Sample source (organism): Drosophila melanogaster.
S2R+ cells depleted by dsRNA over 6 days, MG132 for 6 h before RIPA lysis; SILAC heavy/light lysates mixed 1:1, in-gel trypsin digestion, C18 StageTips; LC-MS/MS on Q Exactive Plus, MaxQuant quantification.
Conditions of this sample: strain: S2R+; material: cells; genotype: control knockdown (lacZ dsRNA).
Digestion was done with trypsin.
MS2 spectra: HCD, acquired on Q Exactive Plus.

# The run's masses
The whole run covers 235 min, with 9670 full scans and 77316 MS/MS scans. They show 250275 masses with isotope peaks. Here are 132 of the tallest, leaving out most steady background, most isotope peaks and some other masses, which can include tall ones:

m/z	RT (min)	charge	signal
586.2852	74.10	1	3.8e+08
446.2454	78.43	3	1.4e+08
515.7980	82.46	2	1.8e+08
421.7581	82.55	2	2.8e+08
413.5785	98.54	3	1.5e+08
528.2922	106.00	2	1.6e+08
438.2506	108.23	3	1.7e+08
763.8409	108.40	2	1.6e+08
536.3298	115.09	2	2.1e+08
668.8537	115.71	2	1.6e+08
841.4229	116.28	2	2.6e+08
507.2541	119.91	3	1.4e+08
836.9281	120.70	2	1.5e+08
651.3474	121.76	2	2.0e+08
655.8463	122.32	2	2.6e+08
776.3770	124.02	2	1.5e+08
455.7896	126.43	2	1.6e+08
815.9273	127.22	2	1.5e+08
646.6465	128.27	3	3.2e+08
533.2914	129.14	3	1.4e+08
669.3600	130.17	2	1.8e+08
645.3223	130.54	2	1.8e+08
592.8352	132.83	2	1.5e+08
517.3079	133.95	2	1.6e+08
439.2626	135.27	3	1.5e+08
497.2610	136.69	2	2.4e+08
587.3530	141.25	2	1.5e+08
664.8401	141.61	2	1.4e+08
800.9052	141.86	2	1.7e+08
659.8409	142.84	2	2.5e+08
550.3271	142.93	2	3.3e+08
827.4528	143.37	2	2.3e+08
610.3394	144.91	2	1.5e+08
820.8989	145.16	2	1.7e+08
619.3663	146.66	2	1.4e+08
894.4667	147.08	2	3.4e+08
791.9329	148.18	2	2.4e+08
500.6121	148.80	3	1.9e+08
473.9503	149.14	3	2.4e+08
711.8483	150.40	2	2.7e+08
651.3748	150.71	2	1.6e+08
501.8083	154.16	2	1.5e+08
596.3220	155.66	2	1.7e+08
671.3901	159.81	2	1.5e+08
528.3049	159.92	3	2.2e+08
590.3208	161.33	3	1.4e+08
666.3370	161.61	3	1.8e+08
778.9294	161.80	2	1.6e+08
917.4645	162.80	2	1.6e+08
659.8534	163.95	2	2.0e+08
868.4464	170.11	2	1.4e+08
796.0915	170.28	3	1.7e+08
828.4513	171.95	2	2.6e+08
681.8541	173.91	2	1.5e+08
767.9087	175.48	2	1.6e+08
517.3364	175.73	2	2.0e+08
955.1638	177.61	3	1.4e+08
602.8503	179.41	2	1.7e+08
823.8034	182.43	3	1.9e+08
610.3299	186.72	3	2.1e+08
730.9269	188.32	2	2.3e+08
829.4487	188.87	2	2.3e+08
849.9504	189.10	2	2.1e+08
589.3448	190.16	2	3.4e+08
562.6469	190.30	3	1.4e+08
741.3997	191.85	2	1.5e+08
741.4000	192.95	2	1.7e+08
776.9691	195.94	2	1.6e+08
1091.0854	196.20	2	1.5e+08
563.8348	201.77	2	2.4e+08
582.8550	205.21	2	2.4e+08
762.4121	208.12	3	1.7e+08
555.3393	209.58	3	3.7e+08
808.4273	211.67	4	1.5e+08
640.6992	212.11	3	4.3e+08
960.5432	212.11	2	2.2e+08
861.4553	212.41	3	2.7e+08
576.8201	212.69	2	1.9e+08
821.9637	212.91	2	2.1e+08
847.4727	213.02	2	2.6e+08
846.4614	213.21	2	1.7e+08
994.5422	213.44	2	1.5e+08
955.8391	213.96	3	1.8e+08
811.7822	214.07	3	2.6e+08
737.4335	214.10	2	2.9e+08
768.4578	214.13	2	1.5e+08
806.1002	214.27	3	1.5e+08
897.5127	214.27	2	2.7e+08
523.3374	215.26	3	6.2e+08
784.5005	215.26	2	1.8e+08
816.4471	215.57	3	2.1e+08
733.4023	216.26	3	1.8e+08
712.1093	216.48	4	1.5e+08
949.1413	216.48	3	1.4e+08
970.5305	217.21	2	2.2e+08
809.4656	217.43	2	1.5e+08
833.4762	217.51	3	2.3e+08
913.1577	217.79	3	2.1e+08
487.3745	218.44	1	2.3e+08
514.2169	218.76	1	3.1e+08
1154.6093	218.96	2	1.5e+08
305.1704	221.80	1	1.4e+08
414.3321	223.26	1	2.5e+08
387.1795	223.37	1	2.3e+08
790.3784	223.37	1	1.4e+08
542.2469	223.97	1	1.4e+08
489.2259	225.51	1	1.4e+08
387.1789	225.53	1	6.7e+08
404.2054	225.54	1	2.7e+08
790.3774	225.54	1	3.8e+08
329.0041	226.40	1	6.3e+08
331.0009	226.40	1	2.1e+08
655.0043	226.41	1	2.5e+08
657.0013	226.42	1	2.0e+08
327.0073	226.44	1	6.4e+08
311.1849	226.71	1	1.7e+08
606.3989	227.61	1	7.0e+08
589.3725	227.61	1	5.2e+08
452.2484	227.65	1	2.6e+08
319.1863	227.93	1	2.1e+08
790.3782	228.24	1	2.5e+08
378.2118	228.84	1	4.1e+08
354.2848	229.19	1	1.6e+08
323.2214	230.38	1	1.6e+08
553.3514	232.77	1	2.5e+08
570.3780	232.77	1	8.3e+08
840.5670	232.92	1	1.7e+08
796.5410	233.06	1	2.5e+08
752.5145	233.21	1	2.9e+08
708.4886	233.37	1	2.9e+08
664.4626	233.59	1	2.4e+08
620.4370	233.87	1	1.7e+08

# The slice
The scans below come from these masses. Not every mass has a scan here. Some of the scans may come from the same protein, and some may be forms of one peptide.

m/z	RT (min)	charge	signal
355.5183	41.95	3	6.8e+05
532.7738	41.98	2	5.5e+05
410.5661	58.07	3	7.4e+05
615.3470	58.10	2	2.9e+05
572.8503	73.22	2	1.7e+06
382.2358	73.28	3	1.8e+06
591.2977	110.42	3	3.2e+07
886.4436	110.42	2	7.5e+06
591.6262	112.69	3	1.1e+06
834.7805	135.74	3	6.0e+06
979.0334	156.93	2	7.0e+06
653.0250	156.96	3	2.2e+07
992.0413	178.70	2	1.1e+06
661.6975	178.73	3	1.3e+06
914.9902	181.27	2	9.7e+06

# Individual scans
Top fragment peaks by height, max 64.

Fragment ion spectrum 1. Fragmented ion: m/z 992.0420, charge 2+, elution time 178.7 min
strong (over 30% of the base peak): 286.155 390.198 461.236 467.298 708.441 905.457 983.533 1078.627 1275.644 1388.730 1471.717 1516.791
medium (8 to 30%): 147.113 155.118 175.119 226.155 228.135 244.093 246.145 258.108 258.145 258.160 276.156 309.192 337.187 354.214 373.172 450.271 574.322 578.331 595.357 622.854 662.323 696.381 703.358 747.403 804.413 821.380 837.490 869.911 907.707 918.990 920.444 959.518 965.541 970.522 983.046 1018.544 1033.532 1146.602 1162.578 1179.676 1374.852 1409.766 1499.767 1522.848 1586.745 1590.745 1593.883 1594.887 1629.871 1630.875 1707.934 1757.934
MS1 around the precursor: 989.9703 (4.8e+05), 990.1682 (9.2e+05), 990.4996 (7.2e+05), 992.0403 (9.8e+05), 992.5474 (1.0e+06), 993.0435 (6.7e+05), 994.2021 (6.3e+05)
Assignment: [Delta:H(2)C(2)]-KAQLQIEQLTTELANEK, probability 90%
Source protein: Myosin heavy chain, non-muscle (zip, Q99323)
Peak annotations: {"147.11": "y1", "155.12": "b1", "226.16": "b2", "244.09": "internal NE", "258.11": "internal EQ", "258.15": "y2-18", "276.16": "y2", "337.19": "b3-17", "354.21": "b3", "373.17": "y3-17", "390.20": "y3", "450.27": "b4-17", "461.24": "y4", "467.30": "b4", "574.32": "y5", "578.33": "b5-17", "595.36": "b5", "696.38": "b12-18^2", "703.36": "y6", "708.44": "b6", "804.41": "y7", "837.49": "b7", "905.46": "y8", "918.99": "b16^2", "965.54": "b8", "983.05": "p-18^2", "983.53": "p-17^2", "1018.54": "y9", "1078.63": "b9", "1146.60": "y10", "1179.68": "b10", "1275.64": "y11", "1388.73": "y12", "1409.77": "b12", "1499.77": "y13-17", "1516.79": "y13", "1522.85": "b13", "1593.88": "b14", "1594.89": "b14 M+1", "1629.87": "y14", "1630.88": "y14 M+1", "1707.93": "b15", "1757.93": "y15"}

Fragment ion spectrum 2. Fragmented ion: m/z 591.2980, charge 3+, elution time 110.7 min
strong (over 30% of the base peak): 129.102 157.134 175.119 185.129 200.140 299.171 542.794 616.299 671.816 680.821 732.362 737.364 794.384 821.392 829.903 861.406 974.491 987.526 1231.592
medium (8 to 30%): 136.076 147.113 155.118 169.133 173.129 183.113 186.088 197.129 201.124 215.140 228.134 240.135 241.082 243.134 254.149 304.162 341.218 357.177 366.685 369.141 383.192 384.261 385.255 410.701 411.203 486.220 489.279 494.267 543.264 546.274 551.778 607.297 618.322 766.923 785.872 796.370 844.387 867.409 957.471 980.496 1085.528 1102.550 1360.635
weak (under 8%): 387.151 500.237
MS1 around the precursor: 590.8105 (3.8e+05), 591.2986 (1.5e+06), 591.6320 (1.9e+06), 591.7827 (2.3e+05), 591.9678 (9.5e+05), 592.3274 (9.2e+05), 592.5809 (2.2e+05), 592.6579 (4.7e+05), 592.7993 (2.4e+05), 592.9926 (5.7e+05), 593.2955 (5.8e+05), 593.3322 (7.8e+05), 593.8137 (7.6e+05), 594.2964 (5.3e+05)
Assignment: IANLEEQLENEGKER, probability 99%
Source protein: Myosin heavy chain, non-muscle (zip, Q99323)
Peak annotations: {"157.13": "a2", "175.12": "y1", "185.13": "b2", "186.09": "internal AN", "200.14": "internal NL-28", "215.14": "internal LE-28", "228.13": "internal NL", "243.13": "internal LE", "299.17": "b3", "304.16": "y2", "357.18": "internal NLE", "366.69": "y6^2", "369.14": "internal EEQ-18", "387.15": "internal EEQ", "486.22": "internal NLEE", "489.28": "y4", "500.24": "internal LEEQ", "543.26": "y9-17^2", "551.78": "y9^2", "607.30": "y10-18^2", "616.30": "y10^2", "618.32": "y5", "671.82": "y11-18^2", "680.82": "y11^2", "732.36": "y6", "737.36": "y12^2", "785.87": "y13-17^2", "794.38": "y13^2", "821.39": "y14-17^2", "829.90": "y14^2", "844.39": "y7-17", "861.41": "y7", "957.47": "y8-17", "974.49": "y8", "1085.53": "y9-17", "1102.55": "y9", "1231.59": "y10", "1360.64": "y11"}

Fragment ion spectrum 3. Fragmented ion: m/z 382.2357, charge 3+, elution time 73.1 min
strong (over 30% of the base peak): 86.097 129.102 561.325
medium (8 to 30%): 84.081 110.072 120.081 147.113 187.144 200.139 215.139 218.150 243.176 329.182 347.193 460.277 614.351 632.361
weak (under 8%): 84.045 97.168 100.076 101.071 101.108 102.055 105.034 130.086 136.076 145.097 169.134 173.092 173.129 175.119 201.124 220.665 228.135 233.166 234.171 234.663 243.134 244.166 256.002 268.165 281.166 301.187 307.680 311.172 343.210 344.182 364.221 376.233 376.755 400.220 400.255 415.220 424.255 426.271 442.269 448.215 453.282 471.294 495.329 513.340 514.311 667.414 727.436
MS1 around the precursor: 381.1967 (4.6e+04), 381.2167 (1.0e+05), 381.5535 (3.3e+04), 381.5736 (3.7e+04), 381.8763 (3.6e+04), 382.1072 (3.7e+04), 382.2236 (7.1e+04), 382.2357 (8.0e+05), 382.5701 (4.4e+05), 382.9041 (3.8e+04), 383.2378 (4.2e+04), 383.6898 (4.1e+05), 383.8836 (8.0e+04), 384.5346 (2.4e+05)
Assignment: VKATIATLEAK, probability 99%
Source protein: Myosin heavy chain, non-muscle (zip, Q99323)
Peak annotations: {"84.05": "E-18 immonium", "84.08": "K-17 immonium", "86.10": "L/I immonium", "101.11": "K immonium", "102.06": "E immonium", "129.10": "y1-18", "130.09": "y1-17", "145.10": "internal AT-28", "147.11": "y1", "173.09": "internal AT", "187.14": "internal TI-28", "200.14": "y2-18", "201.12": "y2-17", "215.14": "internal TI", "218.15": "y2", "243.13": "internal LE", "281.17": "y5^2", "301.19": "internal KAT", "307.68": "y6-18^2", "329.18": "y3-18", "344.18": "internal TLE", "347.19": "y3", "364.22": "y7-18^2", "376.23": "p-18^3", "400.26": "b4", "415.22": "internal ATLE", "442.27": "y4-18", "460.28": "y4", "495.33": "b5-18", "513.34": "b5", "514.31": "y10-18^2", "561.33": "y5", "614.35": "y6-18", "632.36": "y6", "667.41": "b7-18", "727.44": "y7-18"}

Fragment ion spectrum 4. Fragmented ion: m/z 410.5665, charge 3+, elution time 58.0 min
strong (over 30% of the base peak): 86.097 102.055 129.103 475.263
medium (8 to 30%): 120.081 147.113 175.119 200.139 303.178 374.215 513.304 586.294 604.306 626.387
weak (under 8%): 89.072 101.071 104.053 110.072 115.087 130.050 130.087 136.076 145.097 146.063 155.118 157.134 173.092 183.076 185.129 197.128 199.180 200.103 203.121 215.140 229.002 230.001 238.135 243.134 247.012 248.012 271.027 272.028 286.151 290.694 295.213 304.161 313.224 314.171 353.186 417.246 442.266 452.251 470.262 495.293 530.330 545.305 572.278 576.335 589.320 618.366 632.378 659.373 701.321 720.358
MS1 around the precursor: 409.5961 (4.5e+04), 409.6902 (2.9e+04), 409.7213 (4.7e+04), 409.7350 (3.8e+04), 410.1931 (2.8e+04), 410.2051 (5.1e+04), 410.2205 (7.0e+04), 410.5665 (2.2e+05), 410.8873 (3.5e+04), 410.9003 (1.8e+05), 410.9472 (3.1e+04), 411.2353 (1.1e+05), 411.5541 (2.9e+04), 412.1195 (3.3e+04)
Assignment: AKLAEIETAQR, probability 99%
Source protein: Myosin heavy chain, non-muscle (zip, Q99323)
Peak annotations: {"86.10": "L/I immonium", "101.07": "Q immonium", "102.06": "E immonium", "145.10": "internal TA-28", "157.13": "internal LA-28", "173.09": "internal TA", "175.12": "y1", "185.13": "internal LA", "200.10": "internal AQ", "200.14": "b2", "215.14": "internal EI-28", "238.14": "y4^2", "243.13": "internal EI", "286.15": "y2-17", "295.21": "b3-18", "303.18": "y2", "313.22": "b3", "314.17": "internal LAE", "374.22": "y3", "442.27": "internal KLAE", "475.26": "y4", "495.29": "b5-18", "513.30": "b5", "586.29": "y5-18", "604.31": "y5", "626.39": "b6"}

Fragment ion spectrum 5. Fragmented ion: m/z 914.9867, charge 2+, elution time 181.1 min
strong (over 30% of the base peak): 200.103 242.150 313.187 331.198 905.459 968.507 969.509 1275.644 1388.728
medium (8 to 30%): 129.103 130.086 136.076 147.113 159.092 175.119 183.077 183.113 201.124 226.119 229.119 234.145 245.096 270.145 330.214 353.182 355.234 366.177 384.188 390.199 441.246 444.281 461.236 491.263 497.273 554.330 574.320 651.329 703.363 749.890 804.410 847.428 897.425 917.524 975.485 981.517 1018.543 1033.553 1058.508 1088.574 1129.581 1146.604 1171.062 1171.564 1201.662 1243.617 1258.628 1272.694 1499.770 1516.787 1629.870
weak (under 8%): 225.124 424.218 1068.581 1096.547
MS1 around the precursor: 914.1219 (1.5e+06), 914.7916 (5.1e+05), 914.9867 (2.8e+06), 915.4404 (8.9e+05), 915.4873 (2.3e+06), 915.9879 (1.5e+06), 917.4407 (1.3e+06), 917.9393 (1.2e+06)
Compared with scan 1, this peptide measures about 154.11 Da lighter. Shared peaks include scan 1's y7, y8, y9, y10, y11, y12, y13 and y14. Moved by the same mass: scan 1's b3 to 200.10 (b2 here), b4 to 313.19 (b3 here), b5 to 441.25 (b4 here), b6 to 554.33 (b5 here).
Assignment: AQLQIEQLTTELANEK, probability 99%
Source protein: Myosin heavy chain, non-muscle (zip, Q99323)
Peak annotations: {"129.10": "y1-18", "130.09": "y1-17", "147.11": "y1", "183.08": "b2-17", "200.10": "b2", "242.15": "internal QL", "313.19": "b3", "355.23": "internal LQI", "390.20": "y3", "424.22": "b4-17", "441.25": "b4", "461.24": "y4", "554.33": "b5", "574.32": "y5", "703.36": "y6", "749.89": "y13-18^2", "804.41": "y7", "905.46": "y8", "1018.54": "y9", "1129.58": "y10-17", "1146.60": "y10", "1258.63": "y11-17", "1275.64": "y11", "1388.73": "y12", "1499.77": "y13-17", "1516.79": "y13", "1629.87": "y14"}
Further peaks fit a co-eluting peptide: LVEDVALLQTIESNQR, charge 2, m/z 914.49; its peaks: y1 175.12, y7 847.43, y8 975.49, y9 1088.57, y10 1201.66, y11 1272.69

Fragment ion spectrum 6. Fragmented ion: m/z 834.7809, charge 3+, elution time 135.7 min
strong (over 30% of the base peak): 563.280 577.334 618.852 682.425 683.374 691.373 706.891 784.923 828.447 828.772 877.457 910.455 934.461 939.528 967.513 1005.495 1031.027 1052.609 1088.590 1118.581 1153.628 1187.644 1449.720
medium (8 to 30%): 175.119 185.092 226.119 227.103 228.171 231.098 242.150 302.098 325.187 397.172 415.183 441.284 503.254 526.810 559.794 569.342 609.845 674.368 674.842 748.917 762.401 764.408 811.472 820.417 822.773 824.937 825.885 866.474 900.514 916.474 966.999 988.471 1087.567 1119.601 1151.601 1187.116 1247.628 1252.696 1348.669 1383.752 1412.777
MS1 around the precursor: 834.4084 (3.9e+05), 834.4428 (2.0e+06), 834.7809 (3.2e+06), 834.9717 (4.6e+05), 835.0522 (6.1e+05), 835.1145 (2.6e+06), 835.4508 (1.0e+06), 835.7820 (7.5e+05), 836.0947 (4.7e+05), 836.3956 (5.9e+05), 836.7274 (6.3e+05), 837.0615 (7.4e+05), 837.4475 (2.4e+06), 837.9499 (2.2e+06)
Assignment: KAQLQIEQLTTELANEKSNSQK via the M+1 peak, probability 99%
Source protein: Myosin heavy chain, non-muscle (zip, Q99323)
Peak annotations: {"231.10": "internal TE", "242.15": "internal QL", "441.28": "b4", "503.25": "y9^2", "526.81": "b9^2", "559.79": "y10^2", "563.28": "y5", "569.34": "b5", "577.33": "b10^2", "618.85": "b11-18^2", "674.84": "y12^2", "682.43": "b6", "683.37": "b12-18^2", "691.37": "y6", "748.92": "b13^2", "811.47": "b7", "820.42": "y7", "828.45": "p-18^3", "828.77": "p-17^3", "910.46": "y16^2", "934.46": "y8", "939.53": "b8", "967.00": "y17^2", "988.47": "y9-17", "1005.50": "y9", "1031.03": "y18^2", "1052.61": "b9", "1087.57": "y19^2", "1118.58": "y10", "1151.60": "y20^2", "1187.12": "y21^2", "1247.63": "y11", "1348.67": "y12", "1383.75": "b12", "1449.72": "y13"}

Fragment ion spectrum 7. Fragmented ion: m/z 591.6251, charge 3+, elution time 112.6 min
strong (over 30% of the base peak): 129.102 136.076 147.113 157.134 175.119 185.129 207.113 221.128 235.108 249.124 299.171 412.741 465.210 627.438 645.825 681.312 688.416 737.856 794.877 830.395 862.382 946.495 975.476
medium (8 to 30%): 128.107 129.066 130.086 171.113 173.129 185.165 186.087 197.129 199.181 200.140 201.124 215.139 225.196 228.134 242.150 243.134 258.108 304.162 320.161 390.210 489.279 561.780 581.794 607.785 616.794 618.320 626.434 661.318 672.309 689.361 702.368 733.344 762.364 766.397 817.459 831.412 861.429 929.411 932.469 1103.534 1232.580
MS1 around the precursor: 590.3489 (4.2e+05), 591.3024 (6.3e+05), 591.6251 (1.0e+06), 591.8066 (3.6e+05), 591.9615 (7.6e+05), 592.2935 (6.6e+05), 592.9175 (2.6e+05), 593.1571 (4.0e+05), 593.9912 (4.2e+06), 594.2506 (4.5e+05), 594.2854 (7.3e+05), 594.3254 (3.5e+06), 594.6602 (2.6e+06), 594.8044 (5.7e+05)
Relative to scan 2, the neutral mass is about 0.98 Da heavier. Recurring here: that scan's b2, b3, y1, y2, y4 and y5. Shifted by that mass, divided by the ion's charge: scan 2's y6 to 733.34, y8 to 975.48, y9 to 1103.53, y10 to 1232.58, y10^2 to 616.79.
Assignment: IANLEEQLEN[Deamidated]EGKER, probability 99%
Source protein: Myosin heavy chain, non-muscle (zip, Q99323)
Peak annotations: {"157.13": "a2", "175.12": "y1", "185.13": "b2", "299.17": "b3", "304.16": "y2", "489.28": "y4", "607.79": "y10-18^2", "616.79": "y10^2", "618.32": "y5", "672.31": "y11-18^2", "681.31": "y11^2", "733.34": "y6", "737.86": "y12^2", "794.88": "y13^2", "830.40": "y14^2", "975.48": "y8", "1103.53": "y9", "1232.58": "y10"}

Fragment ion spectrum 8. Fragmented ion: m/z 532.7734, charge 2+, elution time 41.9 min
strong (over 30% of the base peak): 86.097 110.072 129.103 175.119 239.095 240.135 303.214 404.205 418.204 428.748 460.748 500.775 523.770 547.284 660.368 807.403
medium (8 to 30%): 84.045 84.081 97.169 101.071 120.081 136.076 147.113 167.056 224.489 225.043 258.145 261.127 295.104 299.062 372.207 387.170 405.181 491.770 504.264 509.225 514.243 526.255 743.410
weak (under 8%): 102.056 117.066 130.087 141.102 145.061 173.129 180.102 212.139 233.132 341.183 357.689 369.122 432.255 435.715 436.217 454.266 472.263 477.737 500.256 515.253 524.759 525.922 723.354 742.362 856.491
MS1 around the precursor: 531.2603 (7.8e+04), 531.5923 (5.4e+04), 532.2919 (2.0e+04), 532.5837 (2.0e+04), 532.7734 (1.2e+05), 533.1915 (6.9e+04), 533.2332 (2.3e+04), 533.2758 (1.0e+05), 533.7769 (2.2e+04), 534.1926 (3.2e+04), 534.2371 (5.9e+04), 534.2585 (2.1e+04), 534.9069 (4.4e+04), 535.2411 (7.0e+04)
Assignment: GSLM[Oxidation]IDEKR, probability 99%
Source protein: Myosin heavy chain, non-muscle (zip, Q99323)
Peak annotations: {"84.05": "E-18 immonium", "84.08": "K-17 immonium", "86.10": "L/I immonium", "102.06": "E immonium", "117.07": "a2", "145.06": "b2", "175.12": "y1", "233.13": "internal LM[Oxidation]-28", "240.14": "b3-18", "258.15": "b3", "261.13": "internal LM[Oxidation]", "303.21": "y2", "341.18": "b4-64", "372.21": "y6-64^2", "387.17": "b4-18", "404.21": "y6^2", "405.18": "b4", "428.75": "y7-64^2", "432.26": "y3", "454.27": "b5-64", "460.75": "y7^2", "472.26": "y8-64^2", "500.26": "b5-18", "500.78": "p-64^2", "504.26": "y8^2", "523.77": "p-18^2", "547.28": "y4", "660.37": "y5", "743.41": "y6-64", "807.40": "y6", "856.49": "y7-64"}

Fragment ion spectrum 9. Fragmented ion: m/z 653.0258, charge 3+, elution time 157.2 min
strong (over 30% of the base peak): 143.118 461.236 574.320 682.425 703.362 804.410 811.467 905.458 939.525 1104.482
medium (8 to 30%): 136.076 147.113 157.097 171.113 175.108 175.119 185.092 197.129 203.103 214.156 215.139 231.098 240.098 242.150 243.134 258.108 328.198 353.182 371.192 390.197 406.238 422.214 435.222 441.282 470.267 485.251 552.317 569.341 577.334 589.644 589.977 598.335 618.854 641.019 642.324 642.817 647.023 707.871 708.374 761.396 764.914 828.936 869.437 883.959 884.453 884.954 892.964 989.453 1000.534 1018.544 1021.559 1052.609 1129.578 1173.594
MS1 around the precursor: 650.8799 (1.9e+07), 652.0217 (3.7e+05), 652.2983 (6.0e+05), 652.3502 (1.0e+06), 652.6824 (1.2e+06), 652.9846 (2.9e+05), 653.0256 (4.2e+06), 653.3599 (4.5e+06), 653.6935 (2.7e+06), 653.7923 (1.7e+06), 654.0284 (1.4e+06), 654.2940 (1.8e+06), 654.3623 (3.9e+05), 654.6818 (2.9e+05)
Against scan 1, the neutral mass is about 26.01 Da lighter. The peaks in common include that scan's y1, y3, y4, y5, y6, y7, y8 and y9. Moved by the same mass: that scan's b3 to 328.20, b4 to 441.28, b5 to 569.34, b6 to 682.43, b7 to 811.47.
Assignment: KAQLQIEQLTTELANEK, probability 99%
Source protein: Myosin heavy chain, non-muscle (zip, Q99323)
Peak annotations: {"147.11": "y1", "197.13": "internal LT-18", "214.16": "internal QL-28", "215.14": "internal LT", "231.10": "internal TE", "240.10": "internal EQ-18", "242.15": "internal QL", "243.13": "internal IE", "258.11": "internal EQ", "328.20": "b3", "353.18": "internal QIE-18", "371.19": "internal QIE", "390.20": "y3", "406.24": "b7^2", "441.28": "b4", "461.24": "y4", "470.27": "b8^2", "552.32": "b5-17", "569.34": "b5", "574.32": "y5", "577.33": "b10^2", "618.85": "b11-18^2", "647.02": "p-18^3", "682.43": "b6", "703.36": "y6", "804.41": "y7", "811.47": "b7", "905.46": "y8", "939.53": "b8", "1000.53": "y9-18", "1018.54": "y9", "1052.61": "b9", "1129.58": "y10-17"}
Further peaks fit a co-eluting peptide: TTDC[Nethylmaleimide]YIYFR, charge 2, m/z 653.79; its peaks: y1 175.12, b2 203.10, y3 485.25, y4 598.34, y5 761.40, y6 989.45, y7 1104.48

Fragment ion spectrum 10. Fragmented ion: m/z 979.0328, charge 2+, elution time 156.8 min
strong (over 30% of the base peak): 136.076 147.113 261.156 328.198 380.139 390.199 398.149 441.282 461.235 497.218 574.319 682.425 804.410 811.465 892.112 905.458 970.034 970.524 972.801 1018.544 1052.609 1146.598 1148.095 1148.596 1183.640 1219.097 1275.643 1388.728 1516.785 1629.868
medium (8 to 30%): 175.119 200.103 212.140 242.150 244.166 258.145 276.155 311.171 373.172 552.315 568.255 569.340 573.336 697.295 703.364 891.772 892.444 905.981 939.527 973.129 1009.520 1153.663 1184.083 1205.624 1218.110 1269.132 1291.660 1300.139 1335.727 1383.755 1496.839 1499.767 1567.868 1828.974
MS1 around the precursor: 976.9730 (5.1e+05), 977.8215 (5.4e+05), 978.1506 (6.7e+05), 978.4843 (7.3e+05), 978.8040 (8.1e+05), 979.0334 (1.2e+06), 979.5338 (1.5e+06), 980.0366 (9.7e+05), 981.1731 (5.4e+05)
Same neutral mass as scan 9, at another charge and at about the same time. The peaks in common include scan 9's y1, y3, y4, y5, y6, y7, y8 and y9.
Assignment: KAQLQIEQLTTELANEK, probability 99%
Source protein: Myosin heavy chain, non-muscle (zip, Q99323)
Peak annotations: {"147.11": "y1", "200.10": "internal AQ", "242.15": "internal QL", "258.15": "y2-18", "276.16": "y2", "311.17": "b3-17", "328.20": "b3", "373.17": "y3-17", "390.20": "y3", "441.28": "b4", "461.24": "y4", "552.32": "b5-17", "569.34": "b5", "574.32": "y5", "682.43": "b6", "703.36": "y6", "804.41": "y7", "811.47": "b7", "905.46": "y8", "905.98": "b16^2", "939.53": "b8", "970.03": "p-18^2", "970.52": "p-17^2", "1018.54": "y9", "1052.61": "b9", "1146.60": "y10", "1153.66": "b10", "1275.64": "y11", "1383.76": "b12", "1388.73": "y12", "1496.84": "b13", "1499.77": "y13-17", "1516.79": "y13", "1567.87": "b14", "1629.87": "y14", "1828.97": "y16"}

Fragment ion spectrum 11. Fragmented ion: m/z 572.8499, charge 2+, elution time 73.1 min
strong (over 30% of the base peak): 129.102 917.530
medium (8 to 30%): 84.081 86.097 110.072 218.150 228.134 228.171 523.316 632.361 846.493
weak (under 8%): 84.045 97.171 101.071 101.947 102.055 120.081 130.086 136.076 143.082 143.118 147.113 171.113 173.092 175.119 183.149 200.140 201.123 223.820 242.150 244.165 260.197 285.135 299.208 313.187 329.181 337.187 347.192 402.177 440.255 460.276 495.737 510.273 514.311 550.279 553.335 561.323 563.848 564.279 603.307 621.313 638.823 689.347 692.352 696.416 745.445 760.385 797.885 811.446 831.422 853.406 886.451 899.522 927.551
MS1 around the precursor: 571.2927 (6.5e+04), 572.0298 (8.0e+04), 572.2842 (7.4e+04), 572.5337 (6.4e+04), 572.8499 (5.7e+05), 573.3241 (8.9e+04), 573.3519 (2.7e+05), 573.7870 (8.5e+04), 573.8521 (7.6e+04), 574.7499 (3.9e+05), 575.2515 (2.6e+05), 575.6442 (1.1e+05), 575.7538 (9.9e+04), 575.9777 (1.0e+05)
The same neutral mass as scan 3, in a different charge state and at about the same time. The peaks in common include that scan's y1, y2, y3, y4, y5 and y6.
Assignment: VKATIATLEAK, probability 99%
Source protein: Myosin heavy chain, non-muscle (zip, Q99323)
Peak annotations: {"84.05": "E-18 immonium", "84.08": "K-17 immonium", "86.10": "L/I immonium", "102.06": "E immonium", "129.10": "y1-18", "130.09": "y1-17", "147.11": "y1", "200.14": "y2-18", "201.12": "y2-17", "218.15": "y2", "228.17": "b2", "299.21": "b3", "329.18": "y3-18", "347.19": "y3", "460.28": "y4", "514.31": "y10-18^2", "523.32": "y10^2", "561.32": "y5", "563.85": "p-18^2", "632.36": "y6", "745.45": "y7", "846.49": "y8", "899.52": "y9-18", "917.53": "y9", "927.55": "b9"}

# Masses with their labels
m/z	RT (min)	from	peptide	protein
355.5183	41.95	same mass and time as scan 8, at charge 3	GSLM[Oxidation]IDEKR	zip
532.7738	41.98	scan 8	GSLM[Oxidation]IDEKR	zip
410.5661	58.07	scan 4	AKLAEIETAQR	zip
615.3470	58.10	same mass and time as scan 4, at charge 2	AKLAEIETAQR	zip
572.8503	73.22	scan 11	VKATIATLEAK	zip
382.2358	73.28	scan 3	VKATIATLEAK	zip
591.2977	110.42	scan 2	IANLEEQLENEGKER	zip
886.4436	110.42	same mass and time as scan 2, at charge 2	IANLEEQLENEGKER	zip
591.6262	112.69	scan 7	IANLEEQLEN[Deamidated]EGKER	zip
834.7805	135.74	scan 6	KAQLQIEQLTTELANEKSNSQK via the M+1 peak	zip
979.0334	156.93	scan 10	KAQLQIEQLTTELANEK	zip
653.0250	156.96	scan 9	KAQLQIEQLTTELANEK	zip
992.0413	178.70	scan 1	[Delta:H(2)C(2)]-KAQLQIEQLTTELANEK	zip
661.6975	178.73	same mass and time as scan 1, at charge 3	[Delta:H(2)C(2)]-KAQLQIEQLTTELANEK	zip
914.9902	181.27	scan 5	AQLQIEQLTTELANEK	zip

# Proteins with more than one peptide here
- Scans 1, 2, 3, 4, 5, 6, 7, 8, 9, 10 and 11: 7 peptides of Myosin heavy chain, non-muscle (zip, Q99323). These scans cover residues 1808-1816, 1845-1866, 1883-1893 and 1896-1921 of its 2057 residues.